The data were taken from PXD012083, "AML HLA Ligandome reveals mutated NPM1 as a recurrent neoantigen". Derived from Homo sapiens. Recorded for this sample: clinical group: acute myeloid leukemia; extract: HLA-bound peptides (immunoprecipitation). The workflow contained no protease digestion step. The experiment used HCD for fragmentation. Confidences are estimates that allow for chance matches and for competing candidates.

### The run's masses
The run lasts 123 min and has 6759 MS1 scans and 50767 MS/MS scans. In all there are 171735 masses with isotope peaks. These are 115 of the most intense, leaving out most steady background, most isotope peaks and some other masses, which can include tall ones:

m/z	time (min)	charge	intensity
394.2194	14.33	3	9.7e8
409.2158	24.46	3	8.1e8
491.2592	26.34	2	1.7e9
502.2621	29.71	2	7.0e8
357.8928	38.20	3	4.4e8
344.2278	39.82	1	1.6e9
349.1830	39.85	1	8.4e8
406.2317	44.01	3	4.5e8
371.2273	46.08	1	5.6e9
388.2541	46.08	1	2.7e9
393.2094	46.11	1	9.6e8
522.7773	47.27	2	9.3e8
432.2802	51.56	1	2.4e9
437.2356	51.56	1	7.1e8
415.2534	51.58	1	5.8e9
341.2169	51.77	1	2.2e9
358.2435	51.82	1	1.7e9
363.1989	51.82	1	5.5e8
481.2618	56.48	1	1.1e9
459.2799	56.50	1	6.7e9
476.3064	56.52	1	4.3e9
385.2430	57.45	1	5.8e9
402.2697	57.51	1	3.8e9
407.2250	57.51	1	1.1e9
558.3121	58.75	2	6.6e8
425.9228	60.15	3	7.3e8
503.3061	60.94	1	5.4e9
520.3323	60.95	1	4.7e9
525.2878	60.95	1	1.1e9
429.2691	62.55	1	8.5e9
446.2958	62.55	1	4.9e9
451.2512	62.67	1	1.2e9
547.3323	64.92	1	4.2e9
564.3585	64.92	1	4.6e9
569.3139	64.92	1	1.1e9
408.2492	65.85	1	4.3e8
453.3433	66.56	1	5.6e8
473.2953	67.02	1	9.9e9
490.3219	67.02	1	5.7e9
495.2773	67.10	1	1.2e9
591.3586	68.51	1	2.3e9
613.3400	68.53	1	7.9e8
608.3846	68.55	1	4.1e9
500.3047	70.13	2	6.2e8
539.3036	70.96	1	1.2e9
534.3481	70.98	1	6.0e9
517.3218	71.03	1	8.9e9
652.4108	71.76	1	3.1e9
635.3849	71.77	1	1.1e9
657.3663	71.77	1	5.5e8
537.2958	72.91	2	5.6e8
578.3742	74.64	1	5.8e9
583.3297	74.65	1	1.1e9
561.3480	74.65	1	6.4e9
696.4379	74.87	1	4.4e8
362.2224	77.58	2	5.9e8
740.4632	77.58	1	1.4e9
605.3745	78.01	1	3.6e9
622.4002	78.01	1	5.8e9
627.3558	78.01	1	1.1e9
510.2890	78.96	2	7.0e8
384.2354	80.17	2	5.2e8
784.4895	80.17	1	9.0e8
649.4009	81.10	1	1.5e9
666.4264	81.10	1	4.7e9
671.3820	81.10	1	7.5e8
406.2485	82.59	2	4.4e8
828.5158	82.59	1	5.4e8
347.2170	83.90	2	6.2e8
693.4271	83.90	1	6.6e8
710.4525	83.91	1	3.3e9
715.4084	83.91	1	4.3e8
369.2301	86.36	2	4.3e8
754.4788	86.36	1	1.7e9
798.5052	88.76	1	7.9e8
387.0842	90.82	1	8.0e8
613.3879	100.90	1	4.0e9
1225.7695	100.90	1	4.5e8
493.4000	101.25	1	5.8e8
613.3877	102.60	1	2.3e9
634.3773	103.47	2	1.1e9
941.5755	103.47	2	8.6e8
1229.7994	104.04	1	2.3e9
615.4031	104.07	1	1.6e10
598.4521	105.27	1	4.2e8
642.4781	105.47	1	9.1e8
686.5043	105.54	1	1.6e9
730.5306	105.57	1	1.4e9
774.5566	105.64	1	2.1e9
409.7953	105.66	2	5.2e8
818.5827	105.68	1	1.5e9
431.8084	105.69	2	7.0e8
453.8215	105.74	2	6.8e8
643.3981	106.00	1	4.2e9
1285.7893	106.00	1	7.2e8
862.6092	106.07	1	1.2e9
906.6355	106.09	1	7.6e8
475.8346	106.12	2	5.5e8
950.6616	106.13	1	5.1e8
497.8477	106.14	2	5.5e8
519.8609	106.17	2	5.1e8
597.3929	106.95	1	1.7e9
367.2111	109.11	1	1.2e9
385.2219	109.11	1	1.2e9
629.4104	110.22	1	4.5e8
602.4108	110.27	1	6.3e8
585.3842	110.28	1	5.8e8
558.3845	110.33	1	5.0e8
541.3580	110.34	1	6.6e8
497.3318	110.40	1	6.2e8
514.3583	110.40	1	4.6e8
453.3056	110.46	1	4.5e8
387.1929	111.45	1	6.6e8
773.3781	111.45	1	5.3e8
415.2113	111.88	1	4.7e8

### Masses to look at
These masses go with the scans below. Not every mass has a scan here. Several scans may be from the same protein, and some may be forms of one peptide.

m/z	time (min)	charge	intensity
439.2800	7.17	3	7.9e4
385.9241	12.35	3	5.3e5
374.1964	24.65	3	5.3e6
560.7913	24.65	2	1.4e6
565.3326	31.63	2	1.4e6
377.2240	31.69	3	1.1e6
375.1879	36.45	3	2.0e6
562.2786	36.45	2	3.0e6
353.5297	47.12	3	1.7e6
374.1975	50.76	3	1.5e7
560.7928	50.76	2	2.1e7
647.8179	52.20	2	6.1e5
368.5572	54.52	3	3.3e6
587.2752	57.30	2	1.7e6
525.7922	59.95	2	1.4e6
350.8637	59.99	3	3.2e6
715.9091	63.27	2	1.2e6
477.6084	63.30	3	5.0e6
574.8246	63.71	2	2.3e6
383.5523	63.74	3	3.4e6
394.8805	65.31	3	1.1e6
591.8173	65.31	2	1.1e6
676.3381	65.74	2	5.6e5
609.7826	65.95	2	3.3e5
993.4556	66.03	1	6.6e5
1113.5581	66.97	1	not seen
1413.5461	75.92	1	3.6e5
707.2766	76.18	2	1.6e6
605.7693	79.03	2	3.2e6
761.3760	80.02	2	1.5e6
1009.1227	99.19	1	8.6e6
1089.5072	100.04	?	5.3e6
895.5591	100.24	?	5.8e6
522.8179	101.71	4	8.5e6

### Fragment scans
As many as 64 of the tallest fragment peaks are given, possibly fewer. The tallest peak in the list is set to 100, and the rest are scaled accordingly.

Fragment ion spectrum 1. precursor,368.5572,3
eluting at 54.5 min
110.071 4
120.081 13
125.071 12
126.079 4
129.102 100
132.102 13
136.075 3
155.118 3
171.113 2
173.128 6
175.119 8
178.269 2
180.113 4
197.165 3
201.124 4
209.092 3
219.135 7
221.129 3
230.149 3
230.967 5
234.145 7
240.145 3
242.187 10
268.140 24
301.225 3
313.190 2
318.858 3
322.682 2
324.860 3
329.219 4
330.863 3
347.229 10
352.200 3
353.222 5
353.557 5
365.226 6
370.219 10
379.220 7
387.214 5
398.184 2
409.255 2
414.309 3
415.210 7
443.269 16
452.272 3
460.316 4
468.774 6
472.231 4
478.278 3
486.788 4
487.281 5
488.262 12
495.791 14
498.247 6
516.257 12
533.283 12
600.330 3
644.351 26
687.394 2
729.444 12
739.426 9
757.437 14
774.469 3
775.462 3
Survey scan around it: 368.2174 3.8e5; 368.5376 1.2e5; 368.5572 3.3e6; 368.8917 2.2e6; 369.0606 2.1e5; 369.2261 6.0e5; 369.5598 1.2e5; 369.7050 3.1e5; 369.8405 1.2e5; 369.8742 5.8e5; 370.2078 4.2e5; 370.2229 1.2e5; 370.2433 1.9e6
Matched peaks: imm(F) = 120.081 | y1 = 132.102 | y2-H2O = 201.124 | y2 = 219.135 | int. TK = 230.149 | a2 = 240.145 | int. KL = 242.187 | b2 = 268.140 | b5^2+ = 322.682 | y3-H2O = 329.219 | y3 = 347.229 | b6-H2O^2+ = 370.219 | b6^2+ = 379.220 | a3 = 387.214 | b3-NH3 = 398.184 | b3 = 415.210 | b7^2+ = 443.269 | y4 = 460.316 | b8-NH3^2+ = 478.278 | b8^2+ = 486.788 | a4 = 488.262 | b4-H2O = 498.247 | b4 = 516.257 | b5 = 644.351 | a6 = 729.444 | b6-H2O = 739.426 | b6 = 757.437
Shortlist:
1) [Gln->pyro-Glu]-QRFTKLKSL [99%]

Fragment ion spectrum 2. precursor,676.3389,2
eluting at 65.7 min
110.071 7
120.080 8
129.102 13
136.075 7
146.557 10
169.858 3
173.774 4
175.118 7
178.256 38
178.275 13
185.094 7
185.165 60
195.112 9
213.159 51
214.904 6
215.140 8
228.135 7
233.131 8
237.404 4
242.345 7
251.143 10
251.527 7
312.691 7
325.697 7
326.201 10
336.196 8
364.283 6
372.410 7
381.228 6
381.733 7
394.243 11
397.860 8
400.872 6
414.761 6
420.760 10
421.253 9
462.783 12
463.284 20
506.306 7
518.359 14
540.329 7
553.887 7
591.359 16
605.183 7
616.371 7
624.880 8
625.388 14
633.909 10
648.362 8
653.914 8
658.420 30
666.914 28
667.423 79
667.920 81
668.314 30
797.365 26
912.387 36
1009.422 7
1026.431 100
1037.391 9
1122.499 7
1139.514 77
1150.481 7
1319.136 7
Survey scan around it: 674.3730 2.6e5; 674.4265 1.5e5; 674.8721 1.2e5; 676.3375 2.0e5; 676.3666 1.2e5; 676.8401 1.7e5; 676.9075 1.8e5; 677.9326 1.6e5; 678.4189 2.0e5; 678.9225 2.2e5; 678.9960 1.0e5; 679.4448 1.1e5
Matched peaks: imm(Y) = 136.075 | y1 = 175.118 | a2 = 185.165 | b2 = 213.159 | y5 = 668.314 | y6 = 797.365 | y7 = 912.387 | y8 = 1026.431 | y9-NH3 = 1122.499 | y9 = 1139.514
Shortlist:
1) LVINDECYQVR [98%]

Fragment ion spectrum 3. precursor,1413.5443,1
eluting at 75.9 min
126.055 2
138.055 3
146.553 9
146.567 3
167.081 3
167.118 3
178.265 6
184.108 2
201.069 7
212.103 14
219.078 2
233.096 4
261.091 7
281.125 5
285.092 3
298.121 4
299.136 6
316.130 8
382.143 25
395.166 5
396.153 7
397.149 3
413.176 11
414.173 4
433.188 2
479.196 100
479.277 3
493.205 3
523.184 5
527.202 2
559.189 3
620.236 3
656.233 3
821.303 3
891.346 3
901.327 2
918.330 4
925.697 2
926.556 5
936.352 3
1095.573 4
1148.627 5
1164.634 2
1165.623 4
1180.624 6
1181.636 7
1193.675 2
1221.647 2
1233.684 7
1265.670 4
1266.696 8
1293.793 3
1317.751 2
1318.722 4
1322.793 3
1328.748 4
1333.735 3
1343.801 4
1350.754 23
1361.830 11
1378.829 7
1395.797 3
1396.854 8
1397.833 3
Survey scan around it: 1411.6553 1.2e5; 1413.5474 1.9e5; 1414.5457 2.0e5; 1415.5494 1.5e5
Matched peaks: a2 = 233.096 | b2 = 261.091 | int. PNS-H2O = 281.125 | y2 = 285.092 | int. PPC = 298.121 | int. PNS = 299.136 | y3 = 382.143 | int. PNSN = 413.176 | y4 = 479.196 | b4 = 523.184 | b5 = 620.236 | b7 = 821.303 | b8-NH3 = 918.330
Shortlist:
1) MEFDPNSNPPCY [99%]

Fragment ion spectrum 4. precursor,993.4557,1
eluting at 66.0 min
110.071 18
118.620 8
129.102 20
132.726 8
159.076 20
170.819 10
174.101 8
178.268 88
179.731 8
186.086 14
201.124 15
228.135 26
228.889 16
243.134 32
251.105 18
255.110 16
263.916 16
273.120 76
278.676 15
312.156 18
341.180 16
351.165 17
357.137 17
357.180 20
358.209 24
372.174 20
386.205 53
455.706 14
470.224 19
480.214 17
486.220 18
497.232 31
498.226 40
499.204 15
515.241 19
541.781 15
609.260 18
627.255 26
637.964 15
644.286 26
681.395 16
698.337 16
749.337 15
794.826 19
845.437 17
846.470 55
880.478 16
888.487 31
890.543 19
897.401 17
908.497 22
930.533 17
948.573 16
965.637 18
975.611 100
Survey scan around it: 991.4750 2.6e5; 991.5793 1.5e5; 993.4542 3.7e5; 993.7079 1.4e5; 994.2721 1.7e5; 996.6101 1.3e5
Matched peaks: b2 = 159.076 | y2 = 251.105 | b3 = 273.120 | a4 = 358.209 | int. LEE = 372.174 | b4 = 386.205 | int. NLEE = 486.220 | b5-H2O = 497.232 | b5-NH3 = 498.226 | b5 = 515.241 | b6-NH3 = 627.255 | b6 = 644.286
Shortlist:
1) SANLEEVTM [99%]

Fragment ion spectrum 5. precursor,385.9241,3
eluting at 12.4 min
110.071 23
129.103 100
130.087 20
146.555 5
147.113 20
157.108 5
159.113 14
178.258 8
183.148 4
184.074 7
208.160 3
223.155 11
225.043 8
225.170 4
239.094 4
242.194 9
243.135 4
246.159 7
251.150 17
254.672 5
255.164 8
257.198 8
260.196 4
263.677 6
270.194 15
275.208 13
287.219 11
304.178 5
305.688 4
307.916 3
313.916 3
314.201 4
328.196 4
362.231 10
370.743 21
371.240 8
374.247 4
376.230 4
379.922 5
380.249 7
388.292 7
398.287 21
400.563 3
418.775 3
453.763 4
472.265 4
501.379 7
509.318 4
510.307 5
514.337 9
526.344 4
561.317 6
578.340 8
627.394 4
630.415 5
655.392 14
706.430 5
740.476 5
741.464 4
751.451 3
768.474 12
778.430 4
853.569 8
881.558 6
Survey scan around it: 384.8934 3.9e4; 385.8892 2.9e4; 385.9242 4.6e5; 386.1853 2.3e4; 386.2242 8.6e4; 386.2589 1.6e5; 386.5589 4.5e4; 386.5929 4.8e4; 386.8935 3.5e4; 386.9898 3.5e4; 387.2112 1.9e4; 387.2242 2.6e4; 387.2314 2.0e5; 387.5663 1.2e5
Matched peaks: y1-H2O = 129.103 | y1-NH3 = 130.087 | y1 = 147.113 | a2 = 242.194 | b4-H2O^2+ = 254.672 | b4-NH3^2+ = 255.164 | y2-H2O = 257.198 | b4^2+ = 263.677 | b2 = 270.194 | y2 = 275.208 | b5^2+ = 328.196 | y6-H2O^2+ = 370.743 | b6-NH3^2+ = 376.230 | precursor-H2O^3+ = 379.922 | precursor-NH3^3+ = 380.249 | y3 = 388.292 | b3 = 398.287 | y4 = 501.379 | b4-NH3 = 509.318 | b4 = 526.344 | a5 = 627.394 | y5 = 630.415 | b5 = 655.392 | y6-H2O = 740.476 | y6-NH3 = 741.464 | b6-NH3 = 751.451 | b6 = 768.474 | a7 = 853.569 | b7 = 881.558
Shortlist:
1) RIKQEIIKK [99%]

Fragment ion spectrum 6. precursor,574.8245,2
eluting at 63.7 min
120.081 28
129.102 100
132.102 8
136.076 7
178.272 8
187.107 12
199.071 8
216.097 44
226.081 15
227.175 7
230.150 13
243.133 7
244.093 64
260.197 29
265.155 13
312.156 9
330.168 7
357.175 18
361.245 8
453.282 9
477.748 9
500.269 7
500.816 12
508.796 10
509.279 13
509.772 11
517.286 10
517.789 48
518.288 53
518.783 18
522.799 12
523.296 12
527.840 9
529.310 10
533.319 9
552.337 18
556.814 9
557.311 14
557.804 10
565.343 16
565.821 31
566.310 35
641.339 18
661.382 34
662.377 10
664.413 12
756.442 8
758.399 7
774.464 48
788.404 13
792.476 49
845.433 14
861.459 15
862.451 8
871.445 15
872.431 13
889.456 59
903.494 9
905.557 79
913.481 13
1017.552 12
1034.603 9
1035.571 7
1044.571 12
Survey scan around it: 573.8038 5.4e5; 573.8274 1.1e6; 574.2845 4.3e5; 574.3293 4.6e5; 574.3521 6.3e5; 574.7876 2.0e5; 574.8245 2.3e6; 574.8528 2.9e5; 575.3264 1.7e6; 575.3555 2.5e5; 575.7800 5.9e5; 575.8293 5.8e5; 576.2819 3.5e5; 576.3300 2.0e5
Matched peaks: imm(F) = 120.081 | y1 = 132.102 | a2 = 216.097 | b2-H2O = 226.081 | int. TK = 230.150 | int. EL = 243.133 | b2 = 244.093 | y2 = 260.197 | b3 = 357.175 | y3 = 361.245 | y7^2+ = 453.282 | b8-H2O^2+ = 500.269 | y8-H2O^2+ = 508.796 | b8^2+ = 509.279 | int. RFTK = 533.319 | precursor-H2O^2+ = 565.821 | precursor-NH3^2+ = 566.310 | b5 = 641.339 | y5 = 664.413 | y6-H2O = 774.464 | b6 = 788.404 | y6 = 792.476 | a7 = 861.459 | b7-H2O = 871.445 | b7-NH3 = 872.431 | b7 = 889.456 | y7 = 905.557 | b8 = 1017.552 | y8 = 1034.603
Shortlist:
1) NELQRFTKL [99%]

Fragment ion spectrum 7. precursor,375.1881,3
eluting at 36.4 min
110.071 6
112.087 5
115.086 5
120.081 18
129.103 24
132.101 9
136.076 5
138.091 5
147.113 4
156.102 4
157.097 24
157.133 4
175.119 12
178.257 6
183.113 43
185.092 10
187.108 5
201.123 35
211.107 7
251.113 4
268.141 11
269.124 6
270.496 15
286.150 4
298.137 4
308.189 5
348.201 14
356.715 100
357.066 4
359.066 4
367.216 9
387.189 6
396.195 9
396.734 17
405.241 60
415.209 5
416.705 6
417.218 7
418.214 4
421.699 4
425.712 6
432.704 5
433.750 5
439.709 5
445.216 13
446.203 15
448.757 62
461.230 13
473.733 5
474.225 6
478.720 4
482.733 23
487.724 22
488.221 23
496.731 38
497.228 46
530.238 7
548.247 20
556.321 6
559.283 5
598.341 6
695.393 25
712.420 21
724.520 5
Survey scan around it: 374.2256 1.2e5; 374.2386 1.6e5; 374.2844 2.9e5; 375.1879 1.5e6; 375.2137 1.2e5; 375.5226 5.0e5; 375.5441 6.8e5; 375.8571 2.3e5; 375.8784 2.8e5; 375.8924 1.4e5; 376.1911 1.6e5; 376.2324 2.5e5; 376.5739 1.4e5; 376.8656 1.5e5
Matched peaks: imm(R-NH3) = 112.087 | imm(F) = 120.081 | y1 = 132.101 | b2-H2O = 268.141 | b2-NH3 = 269.124 | b2 = 286.150 | b6-H2O^2+ = 387.189 | b6^2+ = 396.195 | b3-H2O = 415.209 | b7^2+ = 439.709 | int. SRSN = 445.216 | int. DSRS = 446.203 | b8-H2O^2+ = 487.724 | b8-NH3^2+ = 488.221 | b8^2+ = 496.731 | b4-H2O = 530.238 | b4 = 548.247 | y5-NH3 = 559.283
Shortlist:
1) ERFDSRSNL [99%]

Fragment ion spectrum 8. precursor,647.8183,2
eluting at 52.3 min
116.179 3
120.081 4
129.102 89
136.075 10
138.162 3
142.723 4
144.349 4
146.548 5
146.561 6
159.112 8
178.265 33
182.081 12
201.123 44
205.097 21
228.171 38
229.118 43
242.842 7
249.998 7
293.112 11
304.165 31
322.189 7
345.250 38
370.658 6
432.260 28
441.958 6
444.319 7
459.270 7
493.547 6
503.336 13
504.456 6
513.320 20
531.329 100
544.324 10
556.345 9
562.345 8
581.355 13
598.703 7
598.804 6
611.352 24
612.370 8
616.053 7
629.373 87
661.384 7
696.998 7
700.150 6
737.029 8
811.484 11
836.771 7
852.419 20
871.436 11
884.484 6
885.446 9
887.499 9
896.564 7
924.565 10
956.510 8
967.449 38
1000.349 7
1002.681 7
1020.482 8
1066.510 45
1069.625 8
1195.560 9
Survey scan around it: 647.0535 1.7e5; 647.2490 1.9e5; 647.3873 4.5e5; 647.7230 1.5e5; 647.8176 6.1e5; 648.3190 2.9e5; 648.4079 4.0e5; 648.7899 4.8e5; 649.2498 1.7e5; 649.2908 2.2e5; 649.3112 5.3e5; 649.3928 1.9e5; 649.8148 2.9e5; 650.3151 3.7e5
Matched peaks: imm(Y) = 136.075 | y1 = 182.081 | a2 = 201.123 | b2 = 229.118 | y2-H2O = 293.112 | y7 = 852.419 | y8 = 967.449 | y9 = 1066.510 | y10 = 1195.560
Shortlist:
1) VEVDSGRQIEY [95%]

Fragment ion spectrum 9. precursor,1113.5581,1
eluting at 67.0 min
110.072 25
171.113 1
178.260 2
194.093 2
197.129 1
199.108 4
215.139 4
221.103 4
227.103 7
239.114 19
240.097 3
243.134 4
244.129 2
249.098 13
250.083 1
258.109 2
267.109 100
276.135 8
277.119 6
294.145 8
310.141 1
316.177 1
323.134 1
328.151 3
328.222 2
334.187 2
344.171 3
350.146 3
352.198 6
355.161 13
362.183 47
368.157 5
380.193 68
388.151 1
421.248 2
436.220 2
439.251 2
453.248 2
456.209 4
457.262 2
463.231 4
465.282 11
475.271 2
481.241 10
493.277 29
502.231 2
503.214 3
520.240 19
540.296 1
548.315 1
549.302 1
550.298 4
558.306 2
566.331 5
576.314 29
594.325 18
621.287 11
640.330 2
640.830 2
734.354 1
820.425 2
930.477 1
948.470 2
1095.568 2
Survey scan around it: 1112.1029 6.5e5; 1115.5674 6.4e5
Matched peaks: imm(H) = 110.072 | int. TP-CO = 171.113 | int. IT-H2O = 197.129 | int. TP = 199.108 | int. IT = 215.139 | int. PE = 227.103 | a2 = 239.114 | int. EQ-H2O = 240.097 | int. EI = 243.134 | int. EQ = 258.109 | b2 = 267.109 | y2-H2O = 276.135 | y2 = 294.145 | int. TPE-H2O = 310.141 | int. TPE = 328.151 | int. IIT = 328.222 | a3 = 352.198 | int. PEQ = 355.161 | b3 = 380.193 | int. TPEQ = 456.209 | int. EIIT = 457.262 | a4 = 465.282 | b4-H2O = 475.271 | b4 = 493.277 | y4-H2O = 502.231 | y4-NH3 = 503.214 | y4 = 520.240 | a5 = 566.331 | b5-H2O = 576.314 | b5 = 594.325 | y5 = 621.287 | b7 = 820.425 | b8 = 948.470
Shortlist:
1) HEIITPEQF [98%]

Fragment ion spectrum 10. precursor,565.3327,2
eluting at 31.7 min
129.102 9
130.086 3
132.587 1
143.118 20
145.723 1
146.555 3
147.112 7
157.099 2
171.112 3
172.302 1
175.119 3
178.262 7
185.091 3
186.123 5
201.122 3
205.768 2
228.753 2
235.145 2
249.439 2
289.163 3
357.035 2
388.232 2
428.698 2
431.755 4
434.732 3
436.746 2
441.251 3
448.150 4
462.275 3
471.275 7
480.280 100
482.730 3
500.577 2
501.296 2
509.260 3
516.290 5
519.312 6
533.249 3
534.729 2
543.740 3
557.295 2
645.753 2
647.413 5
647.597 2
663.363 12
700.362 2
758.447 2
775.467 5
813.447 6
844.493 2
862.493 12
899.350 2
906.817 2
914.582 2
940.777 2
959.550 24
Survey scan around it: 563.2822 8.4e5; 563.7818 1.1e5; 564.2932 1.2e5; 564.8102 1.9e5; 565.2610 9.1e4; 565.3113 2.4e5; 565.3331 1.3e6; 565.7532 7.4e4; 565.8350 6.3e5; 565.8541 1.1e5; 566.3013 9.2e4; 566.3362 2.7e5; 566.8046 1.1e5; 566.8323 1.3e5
Matched peaks: y1-H2O = 129.102 | y1-NH3 = 130.086 | a2 = 143.118 | y1 = 147.112 | b2 = 171.112 | int. PS = 185.091 | int. SL = 201.122 | y7^2+ = 388.232 | y8^2+ = 431.755 | y9-H2O^2+ = 471.275 | y9^2+ = 480.280 | y5-H2O = 501.296 | y5 = 519.312 | y6 = 647.413 | y7-NH3 = 758.447 | y7 = 775.467 | y8-H2O = 844.493 | y8 = 862.493 | y9 = 959.550
Shortlist:
1) GLPSQKTASLK [99%]

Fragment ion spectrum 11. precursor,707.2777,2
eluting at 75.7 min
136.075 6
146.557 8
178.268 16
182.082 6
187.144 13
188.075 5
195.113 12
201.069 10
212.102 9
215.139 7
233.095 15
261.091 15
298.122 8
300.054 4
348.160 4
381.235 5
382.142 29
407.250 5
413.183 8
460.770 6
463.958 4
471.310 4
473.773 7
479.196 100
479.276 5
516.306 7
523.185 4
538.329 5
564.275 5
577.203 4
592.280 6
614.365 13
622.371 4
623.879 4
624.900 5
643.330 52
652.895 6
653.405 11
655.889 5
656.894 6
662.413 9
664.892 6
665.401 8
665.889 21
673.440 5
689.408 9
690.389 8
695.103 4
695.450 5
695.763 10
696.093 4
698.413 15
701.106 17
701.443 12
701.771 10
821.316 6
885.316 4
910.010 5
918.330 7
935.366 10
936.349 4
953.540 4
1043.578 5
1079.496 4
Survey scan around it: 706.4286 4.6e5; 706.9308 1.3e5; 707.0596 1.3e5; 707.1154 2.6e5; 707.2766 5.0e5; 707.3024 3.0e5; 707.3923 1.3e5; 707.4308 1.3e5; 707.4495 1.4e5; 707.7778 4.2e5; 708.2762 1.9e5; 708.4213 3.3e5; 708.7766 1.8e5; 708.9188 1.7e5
Same neutral mass as scan 3, in a different charge state and at about the same time. Recurring here: scan 3's b2, b4, b7, y3 and y4.
Matched peaks: imm(Y) = 136.075 | y1 = 182.082 | a2 = 233.095 | b2 = 261.091 | int. PPC = 298.122 | y3 = 382.142 | y4 = 479.196 | b4 = 523.185 | b7 = 821.316 | b8-NH3 = 918.330 | b8 = 935.366
Shortlist:
1) MEFDPNSNPPCY [99%]

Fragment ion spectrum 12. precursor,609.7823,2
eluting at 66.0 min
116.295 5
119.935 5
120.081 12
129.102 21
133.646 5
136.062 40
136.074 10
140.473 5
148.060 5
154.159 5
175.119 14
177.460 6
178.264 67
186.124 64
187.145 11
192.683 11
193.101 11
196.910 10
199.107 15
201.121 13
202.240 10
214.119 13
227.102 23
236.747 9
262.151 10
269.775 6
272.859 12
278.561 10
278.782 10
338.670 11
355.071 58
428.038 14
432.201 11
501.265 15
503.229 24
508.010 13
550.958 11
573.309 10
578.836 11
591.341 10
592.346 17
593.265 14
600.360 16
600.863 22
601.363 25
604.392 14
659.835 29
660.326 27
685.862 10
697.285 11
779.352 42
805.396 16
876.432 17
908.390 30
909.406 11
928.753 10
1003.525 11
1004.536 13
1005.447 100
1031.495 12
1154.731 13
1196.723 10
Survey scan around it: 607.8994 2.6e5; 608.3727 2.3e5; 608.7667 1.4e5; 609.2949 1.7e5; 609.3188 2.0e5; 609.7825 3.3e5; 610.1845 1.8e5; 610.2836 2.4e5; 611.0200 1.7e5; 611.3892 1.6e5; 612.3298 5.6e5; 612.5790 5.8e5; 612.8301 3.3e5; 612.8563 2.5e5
Matched peaks: y1 = 175.119 | a2 = 186.124 | b2 = 214.119 | y2 = 262.151 | y8^2+ = 503.229 | y5 = 593.265 | y6 = 779.352 | y7 = 908.390 | y8 = 1005.447
Shortlist:
1) NVPEWVCESR [99%]

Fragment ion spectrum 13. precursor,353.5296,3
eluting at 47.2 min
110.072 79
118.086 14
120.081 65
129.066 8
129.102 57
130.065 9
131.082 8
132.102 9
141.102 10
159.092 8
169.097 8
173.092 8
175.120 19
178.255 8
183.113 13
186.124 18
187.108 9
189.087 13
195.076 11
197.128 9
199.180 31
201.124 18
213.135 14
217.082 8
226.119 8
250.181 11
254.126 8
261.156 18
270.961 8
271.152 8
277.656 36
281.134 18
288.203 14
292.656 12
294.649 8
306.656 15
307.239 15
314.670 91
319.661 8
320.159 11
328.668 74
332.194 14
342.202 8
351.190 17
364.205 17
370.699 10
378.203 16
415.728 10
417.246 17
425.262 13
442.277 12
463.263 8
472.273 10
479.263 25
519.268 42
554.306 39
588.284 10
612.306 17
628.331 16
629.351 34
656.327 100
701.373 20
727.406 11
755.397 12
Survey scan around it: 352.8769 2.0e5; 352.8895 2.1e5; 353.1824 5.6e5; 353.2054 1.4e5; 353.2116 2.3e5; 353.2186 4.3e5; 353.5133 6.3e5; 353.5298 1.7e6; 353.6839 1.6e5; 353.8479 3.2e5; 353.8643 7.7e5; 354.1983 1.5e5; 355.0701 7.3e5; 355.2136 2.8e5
Matched peaks: no assignments
Shortlist: none found

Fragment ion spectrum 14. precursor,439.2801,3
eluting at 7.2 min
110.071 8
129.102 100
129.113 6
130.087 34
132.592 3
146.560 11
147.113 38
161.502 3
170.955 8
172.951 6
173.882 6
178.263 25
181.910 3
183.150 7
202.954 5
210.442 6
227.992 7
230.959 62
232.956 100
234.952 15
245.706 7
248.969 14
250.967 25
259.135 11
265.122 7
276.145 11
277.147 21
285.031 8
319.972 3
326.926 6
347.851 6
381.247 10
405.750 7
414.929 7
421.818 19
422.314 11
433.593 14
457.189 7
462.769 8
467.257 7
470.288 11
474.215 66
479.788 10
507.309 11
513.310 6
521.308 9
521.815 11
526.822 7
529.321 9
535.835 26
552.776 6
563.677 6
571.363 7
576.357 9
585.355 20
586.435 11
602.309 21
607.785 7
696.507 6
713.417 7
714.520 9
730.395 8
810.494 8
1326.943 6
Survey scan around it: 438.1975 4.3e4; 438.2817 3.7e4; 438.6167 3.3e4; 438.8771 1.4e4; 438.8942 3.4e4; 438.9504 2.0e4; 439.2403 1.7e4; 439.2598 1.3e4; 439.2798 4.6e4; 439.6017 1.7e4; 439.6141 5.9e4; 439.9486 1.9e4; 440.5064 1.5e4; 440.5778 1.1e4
Matched peaks: y1-H2O = 129.102 | a1 = 129.113 | y1-NH3 = 130.087 | y1 = 147.113 | y7^2+ = 421.818 | b4-NH3 = 457.189 | b8-H2O^2+ = 470.288 | b4 = 474.215 | b9-H2O^2+ = 526.822 | b9^2+ = 535.835 | y10-H2O^2+ = 571.363 | b10-H2O^2+ = 576.357 | b10^2+ = 585.355 | y5 = 586.435 | b5 = 602.309 | y6 = 714.520 | b6 = 730.395
Shortlist:
1) RAMDKKKVLVK [99%]

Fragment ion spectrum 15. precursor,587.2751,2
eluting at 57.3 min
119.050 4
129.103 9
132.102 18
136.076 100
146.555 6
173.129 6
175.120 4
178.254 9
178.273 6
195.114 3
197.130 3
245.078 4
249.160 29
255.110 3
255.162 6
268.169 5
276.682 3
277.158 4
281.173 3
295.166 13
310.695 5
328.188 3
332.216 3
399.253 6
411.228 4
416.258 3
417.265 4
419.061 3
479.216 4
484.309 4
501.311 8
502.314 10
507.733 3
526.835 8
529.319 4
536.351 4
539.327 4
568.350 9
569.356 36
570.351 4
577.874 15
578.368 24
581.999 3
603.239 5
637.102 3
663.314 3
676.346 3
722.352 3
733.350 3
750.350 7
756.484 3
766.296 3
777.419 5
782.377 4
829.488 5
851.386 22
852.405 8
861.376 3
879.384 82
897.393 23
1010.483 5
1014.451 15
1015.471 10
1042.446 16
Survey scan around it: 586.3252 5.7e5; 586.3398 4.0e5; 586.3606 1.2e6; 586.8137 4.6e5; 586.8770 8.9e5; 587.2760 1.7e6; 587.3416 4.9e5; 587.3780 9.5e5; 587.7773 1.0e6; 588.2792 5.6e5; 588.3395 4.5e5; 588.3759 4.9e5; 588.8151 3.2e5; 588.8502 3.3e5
Matched peaks: y1 = 132.102 | imm(Y) = 136.076 | a2 = 249.160 | b2 = 277.158 | y2 = 295.166 | b5 = 663.314 | a6 = 722.352 | b6 = 750.350 | y6 = 782.377 | b7-H2O = 861.376 | b7 = 879.384 | y7 = 897.393 | y8 = 1010.483 | a8 = 1014.451 | b8 = 1042.446
Shortlist:
1) YIDRDSEYL [99%]

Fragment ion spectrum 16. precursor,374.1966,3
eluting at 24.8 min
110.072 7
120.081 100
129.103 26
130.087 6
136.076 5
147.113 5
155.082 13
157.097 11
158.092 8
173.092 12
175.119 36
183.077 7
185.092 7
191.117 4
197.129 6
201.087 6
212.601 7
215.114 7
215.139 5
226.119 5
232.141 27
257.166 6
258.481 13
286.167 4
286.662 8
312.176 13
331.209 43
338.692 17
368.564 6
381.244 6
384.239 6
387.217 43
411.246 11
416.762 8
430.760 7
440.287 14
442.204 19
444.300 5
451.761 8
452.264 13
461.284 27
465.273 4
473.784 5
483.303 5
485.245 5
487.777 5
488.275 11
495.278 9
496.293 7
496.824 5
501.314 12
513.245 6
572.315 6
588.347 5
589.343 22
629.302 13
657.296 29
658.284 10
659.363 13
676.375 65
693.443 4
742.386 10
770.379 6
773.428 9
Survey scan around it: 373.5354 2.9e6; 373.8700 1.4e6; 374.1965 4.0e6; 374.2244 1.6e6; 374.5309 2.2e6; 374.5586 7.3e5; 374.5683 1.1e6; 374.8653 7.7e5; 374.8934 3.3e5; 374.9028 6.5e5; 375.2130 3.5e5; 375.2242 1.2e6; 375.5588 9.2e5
Matched peaks: imm(F) = 120.081 | int. PS-CO = 157.097 | y1-NH3 = 158.092 | a2 = 173.092 | y1 = 175.119 | b2-H2O = 183.077 | int. PS = 185.092 | b2 = 201.087 | y7^3+ = 258.481 | y5-H2O^2+ = 286.167 | y5-NH3^2+ = 286.662 | y6^2+ = 338.692 | y7^2+ = 387.217 | y4 = 461.284 | y5-NH3 = 572.315 | y5 = 589.343 | y6 = 676.375 | y7 = 773.428
Shortlist:
1) EAFPSQGTKR [99%]

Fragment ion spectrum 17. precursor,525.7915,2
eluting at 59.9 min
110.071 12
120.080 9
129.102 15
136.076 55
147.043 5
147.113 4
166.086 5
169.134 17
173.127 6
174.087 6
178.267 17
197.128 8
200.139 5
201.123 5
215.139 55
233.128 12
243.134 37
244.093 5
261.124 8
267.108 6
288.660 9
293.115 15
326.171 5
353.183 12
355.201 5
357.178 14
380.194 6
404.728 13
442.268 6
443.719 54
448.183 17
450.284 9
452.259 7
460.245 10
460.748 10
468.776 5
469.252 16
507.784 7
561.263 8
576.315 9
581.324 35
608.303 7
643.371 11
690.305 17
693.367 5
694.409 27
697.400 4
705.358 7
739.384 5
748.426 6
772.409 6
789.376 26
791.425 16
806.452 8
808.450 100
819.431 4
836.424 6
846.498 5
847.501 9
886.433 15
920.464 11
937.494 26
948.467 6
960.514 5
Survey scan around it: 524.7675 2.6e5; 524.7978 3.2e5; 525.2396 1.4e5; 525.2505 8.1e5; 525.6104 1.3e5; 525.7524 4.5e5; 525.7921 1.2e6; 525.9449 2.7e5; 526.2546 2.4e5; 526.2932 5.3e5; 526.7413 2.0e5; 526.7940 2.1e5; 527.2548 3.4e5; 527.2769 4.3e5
Matched peaks: imm(F) = 120.080 | y1 = 166.086 | a2 = 215.139 | b2 = 243.134 | int. EN = 244.093 | b3 = 357.178 | y6^2+ = 404.728 | y3 = 450.284 | y7-H2O^2+ = 460.245 | y7-H2O^2+ M+1 = 460.748 | y7^2+ = 469.252 | y4 = 581.324 | y5 = 694.409 | b6-H2O = 739.384 | y6-NH3 = 791.425 | y6 = 808.450 | y7-NH3 = 920.464 | y7 = 937.494
Shortlist:
1) LENIMRKF [99%]
Further peaks fit a co-eluting peptide: YPVEIHEY, 2+, precursor 525.25. Ions: b2 = 261.124 | y3 = 448.183 | y4 = 561.263 | y5 = 690.305 | y6 = 789.376 | y7 = 886.433

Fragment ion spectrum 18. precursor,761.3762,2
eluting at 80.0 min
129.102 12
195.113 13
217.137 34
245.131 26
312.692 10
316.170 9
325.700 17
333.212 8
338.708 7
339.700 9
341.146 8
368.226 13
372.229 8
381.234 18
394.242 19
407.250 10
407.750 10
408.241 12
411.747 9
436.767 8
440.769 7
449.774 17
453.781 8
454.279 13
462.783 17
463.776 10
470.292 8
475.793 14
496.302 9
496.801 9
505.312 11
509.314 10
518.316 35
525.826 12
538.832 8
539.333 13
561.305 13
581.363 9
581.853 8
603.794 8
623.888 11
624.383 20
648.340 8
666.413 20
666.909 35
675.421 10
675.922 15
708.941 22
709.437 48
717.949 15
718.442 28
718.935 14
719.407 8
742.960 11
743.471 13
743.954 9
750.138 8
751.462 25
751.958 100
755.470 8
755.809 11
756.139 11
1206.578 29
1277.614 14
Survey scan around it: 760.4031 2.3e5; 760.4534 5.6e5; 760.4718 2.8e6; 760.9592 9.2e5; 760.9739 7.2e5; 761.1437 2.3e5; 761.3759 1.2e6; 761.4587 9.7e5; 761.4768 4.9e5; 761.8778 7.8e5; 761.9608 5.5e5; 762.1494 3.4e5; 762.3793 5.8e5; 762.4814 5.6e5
Matched peaks: a2 = 217.137 | b2 = 245.131 | b3 = 316.170 | y3 = 333.212 | y5 = 561.305 | y11^2+ = 603.794 | y6 = 648.340 | y11 = 1206.578 | y12 = 1277.614
Shortlist:
1) MLAPDQFASPMKSV [90%]

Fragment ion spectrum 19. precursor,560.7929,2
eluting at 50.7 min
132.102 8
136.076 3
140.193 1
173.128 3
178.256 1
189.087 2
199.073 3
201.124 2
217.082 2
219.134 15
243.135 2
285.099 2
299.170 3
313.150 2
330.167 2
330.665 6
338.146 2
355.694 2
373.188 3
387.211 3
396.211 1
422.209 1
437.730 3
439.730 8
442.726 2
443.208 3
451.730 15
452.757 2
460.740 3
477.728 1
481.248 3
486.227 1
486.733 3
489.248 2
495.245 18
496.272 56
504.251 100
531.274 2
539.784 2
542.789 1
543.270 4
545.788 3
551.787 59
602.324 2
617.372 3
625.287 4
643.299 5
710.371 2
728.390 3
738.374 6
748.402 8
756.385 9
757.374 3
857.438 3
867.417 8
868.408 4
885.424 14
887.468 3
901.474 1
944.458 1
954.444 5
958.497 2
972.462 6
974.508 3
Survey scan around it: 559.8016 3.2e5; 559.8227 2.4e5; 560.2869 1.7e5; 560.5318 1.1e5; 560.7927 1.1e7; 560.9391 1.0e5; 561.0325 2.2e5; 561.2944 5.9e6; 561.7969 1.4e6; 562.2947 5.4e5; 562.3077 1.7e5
Matched peaks: y1 = 132.102 | a2 = 189.087 | b2-H2O = 199.073 | y2-H2O = 201.124 | b2 = 217.082 | y2 = 219.134 | int. IE = 243.135 | y3-H2O = 330.167 | b5^2+ = 330.665 | b3 = 373.188 | b6^2+ = 387.211 | b7-H2O^2+ = 442.726 | b7^2+ = 451.730 | y7^2+ = 452.757 | b8-NH3^2+ = 486.733 | b8^2+ = 495.245 | y8^2+ = 496.272 | precursor-H2O^2+ = 551.787 | b5-NH3 = 643.299 | y6 = 748.402 | b6-NH3 = 756.385 | b7-NH3 = 885.424 | y7-NH3 = 887.468 | b8-NH3 = 972.462 | y8-NH3 = 974.508
Shortlist:
1) ESRMRIESL [99%]

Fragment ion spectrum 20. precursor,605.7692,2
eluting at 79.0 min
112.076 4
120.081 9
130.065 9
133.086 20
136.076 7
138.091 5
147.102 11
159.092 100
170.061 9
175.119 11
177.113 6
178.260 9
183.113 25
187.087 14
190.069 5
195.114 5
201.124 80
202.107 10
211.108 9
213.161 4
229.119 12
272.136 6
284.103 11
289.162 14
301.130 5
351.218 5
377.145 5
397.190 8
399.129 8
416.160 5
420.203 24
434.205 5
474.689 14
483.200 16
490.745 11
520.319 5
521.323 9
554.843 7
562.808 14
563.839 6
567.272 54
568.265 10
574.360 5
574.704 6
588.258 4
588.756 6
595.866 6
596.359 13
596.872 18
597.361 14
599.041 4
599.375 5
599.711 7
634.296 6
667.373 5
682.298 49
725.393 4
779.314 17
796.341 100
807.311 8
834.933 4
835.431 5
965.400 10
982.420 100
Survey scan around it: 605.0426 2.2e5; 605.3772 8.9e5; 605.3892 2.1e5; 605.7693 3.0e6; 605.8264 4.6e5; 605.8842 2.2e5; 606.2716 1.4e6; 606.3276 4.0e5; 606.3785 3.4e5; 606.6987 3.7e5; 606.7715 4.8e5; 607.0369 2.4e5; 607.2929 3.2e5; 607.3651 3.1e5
Matched peaks: imm(F) = 120.081 | imm(W) = 159.092 | y1 = 175.119 | a2 = 201.124 | b2-H2O = 211.108 | b2 = 229.119 | y2-NH3 = 272.136 | y2 = 289.162 | int. WN = 301.130 | int. NDF = 377.145 | b3-H2O = 397.190 | y3 = 420.203 | y7-NH3^2+ = 483.200 | y4 = 567.272 | y5 = 682.298 | y6-NH3 = 779.314 | y6 = 796.341 | y7-NH3 = 965.400 | y7 = 982.420
Shortlist:
1) EVWNDFMNR [99%]

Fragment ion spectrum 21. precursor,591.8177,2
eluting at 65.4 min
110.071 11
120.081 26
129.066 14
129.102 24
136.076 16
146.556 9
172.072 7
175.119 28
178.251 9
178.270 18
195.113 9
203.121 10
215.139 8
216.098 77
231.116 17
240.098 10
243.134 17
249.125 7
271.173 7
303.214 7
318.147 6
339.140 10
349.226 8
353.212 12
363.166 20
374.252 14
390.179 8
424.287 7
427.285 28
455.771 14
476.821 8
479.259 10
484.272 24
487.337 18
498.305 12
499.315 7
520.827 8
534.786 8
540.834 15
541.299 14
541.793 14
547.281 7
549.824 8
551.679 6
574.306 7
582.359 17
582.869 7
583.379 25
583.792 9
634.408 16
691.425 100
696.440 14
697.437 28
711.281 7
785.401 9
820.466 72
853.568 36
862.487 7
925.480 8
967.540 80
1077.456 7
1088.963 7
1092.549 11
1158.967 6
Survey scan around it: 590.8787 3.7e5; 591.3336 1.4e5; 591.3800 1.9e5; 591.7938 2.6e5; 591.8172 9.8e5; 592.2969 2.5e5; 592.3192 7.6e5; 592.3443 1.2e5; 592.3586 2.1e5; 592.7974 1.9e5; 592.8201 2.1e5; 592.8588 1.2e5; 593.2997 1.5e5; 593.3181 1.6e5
Matched peaks: imm(F) = 120.081 | y1 = 175.119 | b2 = 216.098 | y2 = 303.214 | b3 = 363.166 | y3 = 374.252 | y8^2+ = 484.272 | y4 = 487.337 | y9^2+ = 541.299 | y5 = 634.408 | y6 = 691.425 | y7 = 820.466 | y8 = 967.540
Shortlist:
1) TNFEGFLAKR [99%]

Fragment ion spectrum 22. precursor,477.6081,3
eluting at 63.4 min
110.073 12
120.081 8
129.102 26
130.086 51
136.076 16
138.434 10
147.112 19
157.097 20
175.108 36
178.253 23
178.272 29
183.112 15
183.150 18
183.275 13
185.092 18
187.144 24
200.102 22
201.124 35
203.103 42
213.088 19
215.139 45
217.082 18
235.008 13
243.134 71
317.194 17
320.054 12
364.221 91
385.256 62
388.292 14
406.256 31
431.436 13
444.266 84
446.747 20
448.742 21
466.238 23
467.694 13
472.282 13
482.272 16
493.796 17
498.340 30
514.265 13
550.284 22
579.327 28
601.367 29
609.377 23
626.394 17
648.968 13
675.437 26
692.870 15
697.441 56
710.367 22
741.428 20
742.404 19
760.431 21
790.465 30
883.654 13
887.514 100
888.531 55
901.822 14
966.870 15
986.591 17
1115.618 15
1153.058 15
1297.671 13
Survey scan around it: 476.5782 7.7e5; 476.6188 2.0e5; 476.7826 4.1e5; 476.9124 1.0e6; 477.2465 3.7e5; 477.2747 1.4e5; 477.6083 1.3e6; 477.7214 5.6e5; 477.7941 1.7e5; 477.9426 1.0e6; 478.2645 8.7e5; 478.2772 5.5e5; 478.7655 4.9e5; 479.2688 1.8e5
Matched peaks: y1-H2O = 129.102 | y1-NH3 = 130.086 | y1 = 147.112 | a2 = 175.108 | b2-H2O = 185.092 | b2 = 203.103 | y3 = 388.292 | y8^2+ = 444.266 | y9^2+ = 493.796 | y6 = 675.437 | y7 = 790.465 | y8 = 887.514 | y9 = 986.591 | y10 = 1115.618
Shortlist:
1) TTIEVPDSSILKK [99%]

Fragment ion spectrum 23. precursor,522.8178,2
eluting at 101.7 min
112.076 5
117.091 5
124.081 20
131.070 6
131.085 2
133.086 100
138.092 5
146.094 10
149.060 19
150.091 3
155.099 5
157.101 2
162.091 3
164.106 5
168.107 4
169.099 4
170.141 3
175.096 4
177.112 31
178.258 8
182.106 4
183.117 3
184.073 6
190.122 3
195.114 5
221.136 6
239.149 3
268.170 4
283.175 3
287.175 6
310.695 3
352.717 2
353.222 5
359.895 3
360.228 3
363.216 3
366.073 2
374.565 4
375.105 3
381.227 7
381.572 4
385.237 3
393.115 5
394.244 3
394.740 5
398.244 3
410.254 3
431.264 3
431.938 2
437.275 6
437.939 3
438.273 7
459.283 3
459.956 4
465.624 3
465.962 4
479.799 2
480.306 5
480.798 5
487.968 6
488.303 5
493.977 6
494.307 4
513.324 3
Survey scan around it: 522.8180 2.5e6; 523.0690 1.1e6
Matched peaks: no assignments
Shortlist: no reliable match

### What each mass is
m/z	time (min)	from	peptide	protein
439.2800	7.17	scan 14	RAMDKKKVLVK	PSMC5
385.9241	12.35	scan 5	RIKQEIIKK	VPS53
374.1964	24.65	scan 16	EAFPSQGTKR	VPS53
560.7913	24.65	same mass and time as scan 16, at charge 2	EAFPSQGTKR	VPS53
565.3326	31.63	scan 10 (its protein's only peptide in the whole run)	GLPSQKTASLK	RRP1B (rests on one peptide)
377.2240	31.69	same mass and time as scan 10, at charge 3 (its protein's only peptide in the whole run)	GLPSQKTASLK	RRP1B (rests on one peptide)
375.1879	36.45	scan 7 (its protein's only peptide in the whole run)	ERFDSRSNL	ZBTB25 (rests on one peptide)
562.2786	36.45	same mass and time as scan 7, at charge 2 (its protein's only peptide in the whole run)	ERFDSRSNL	ZBTB25 (rests on one peptide)
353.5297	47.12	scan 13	no label	-
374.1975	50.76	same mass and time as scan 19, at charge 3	ESRMRIESL	LMNB1
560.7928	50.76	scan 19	ESRMRIESL	LMNB1
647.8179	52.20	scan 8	VEVDSGRQIEY	LMNB1
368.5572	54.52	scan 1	[Gln->pyro-Glu]-QRFTKLKSL	PHLPP1
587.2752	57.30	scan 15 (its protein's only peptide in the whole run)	YIDRDSEYL	DHX36 (rests on one peptide)
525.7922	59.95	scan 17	LENIMRKF	RNF138
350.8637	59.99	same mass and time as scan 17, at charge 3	LENIMRKF	RNF138
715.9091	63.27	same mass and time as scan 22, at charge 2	TTIEVPDSSILKK	DENND10
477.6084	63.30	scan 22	TTIEVPDSSILKK	DENND10
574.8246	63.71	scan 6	NELQRFTKL	PHLPP1
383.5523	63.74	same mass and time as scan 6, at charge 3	NELQRFTKL	PHLPP1
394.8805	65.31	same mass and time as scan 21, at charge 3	TNFEGFLAKR	VPS53
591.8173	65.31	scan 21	TNFEGFLAKR	VPS53
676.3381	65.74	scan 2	LVINDECYQVR	PDS5A
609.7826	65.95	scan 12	NVPEWVCESR	PHLPP1
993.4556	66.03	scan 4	SANLEEVTM	DEK
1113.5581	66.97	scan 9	HEIITPEQF	PDS5A
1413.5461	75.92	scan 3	MEFDPNSNPPCY	POLR2G
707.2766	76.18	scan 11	MEFDPNSNPPCY	POLR2G
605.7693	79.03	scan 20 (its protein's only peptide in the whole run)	EVWNDFMNR	R3HDM4 (rests on one peptide)
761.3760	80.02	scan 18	MLAPDQFASPMKSV	PDS5A
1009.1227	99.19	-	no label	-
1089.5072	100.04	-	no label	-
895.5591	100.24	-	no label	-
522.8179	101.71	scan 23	no label	-

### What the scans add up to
- Scans 1, 6 and 12: 3 peptides of PH domain leucine-rich repeat-containing protein phosphatase 1 (PHLPP1, O60346). These scans cover residues 685-696 and 908-917 of its 1717 residues.
- Scans 2, 9 and 18: 3 peptides of Sister chromatid cohesion protein PDS5 homolog A (PDS5A, Q29RF7). These scans cover residues 785-798, 906-914 and 919-929 of its 1337 residues.
- Scans 5, 16 and 21: 3 peptides of Vacuolar protein sorting-associated protein 53 homolog (VPS53, Q5VIR6). These scans cover residues 221-230, 251-259 and 352-361 of its 832 residues.
- Scans 8 and 19: 2 peptides of Lamin-B1 (LMNB1, P20700). These scans cover residues 228-238 and 295-303 of its 586 residues.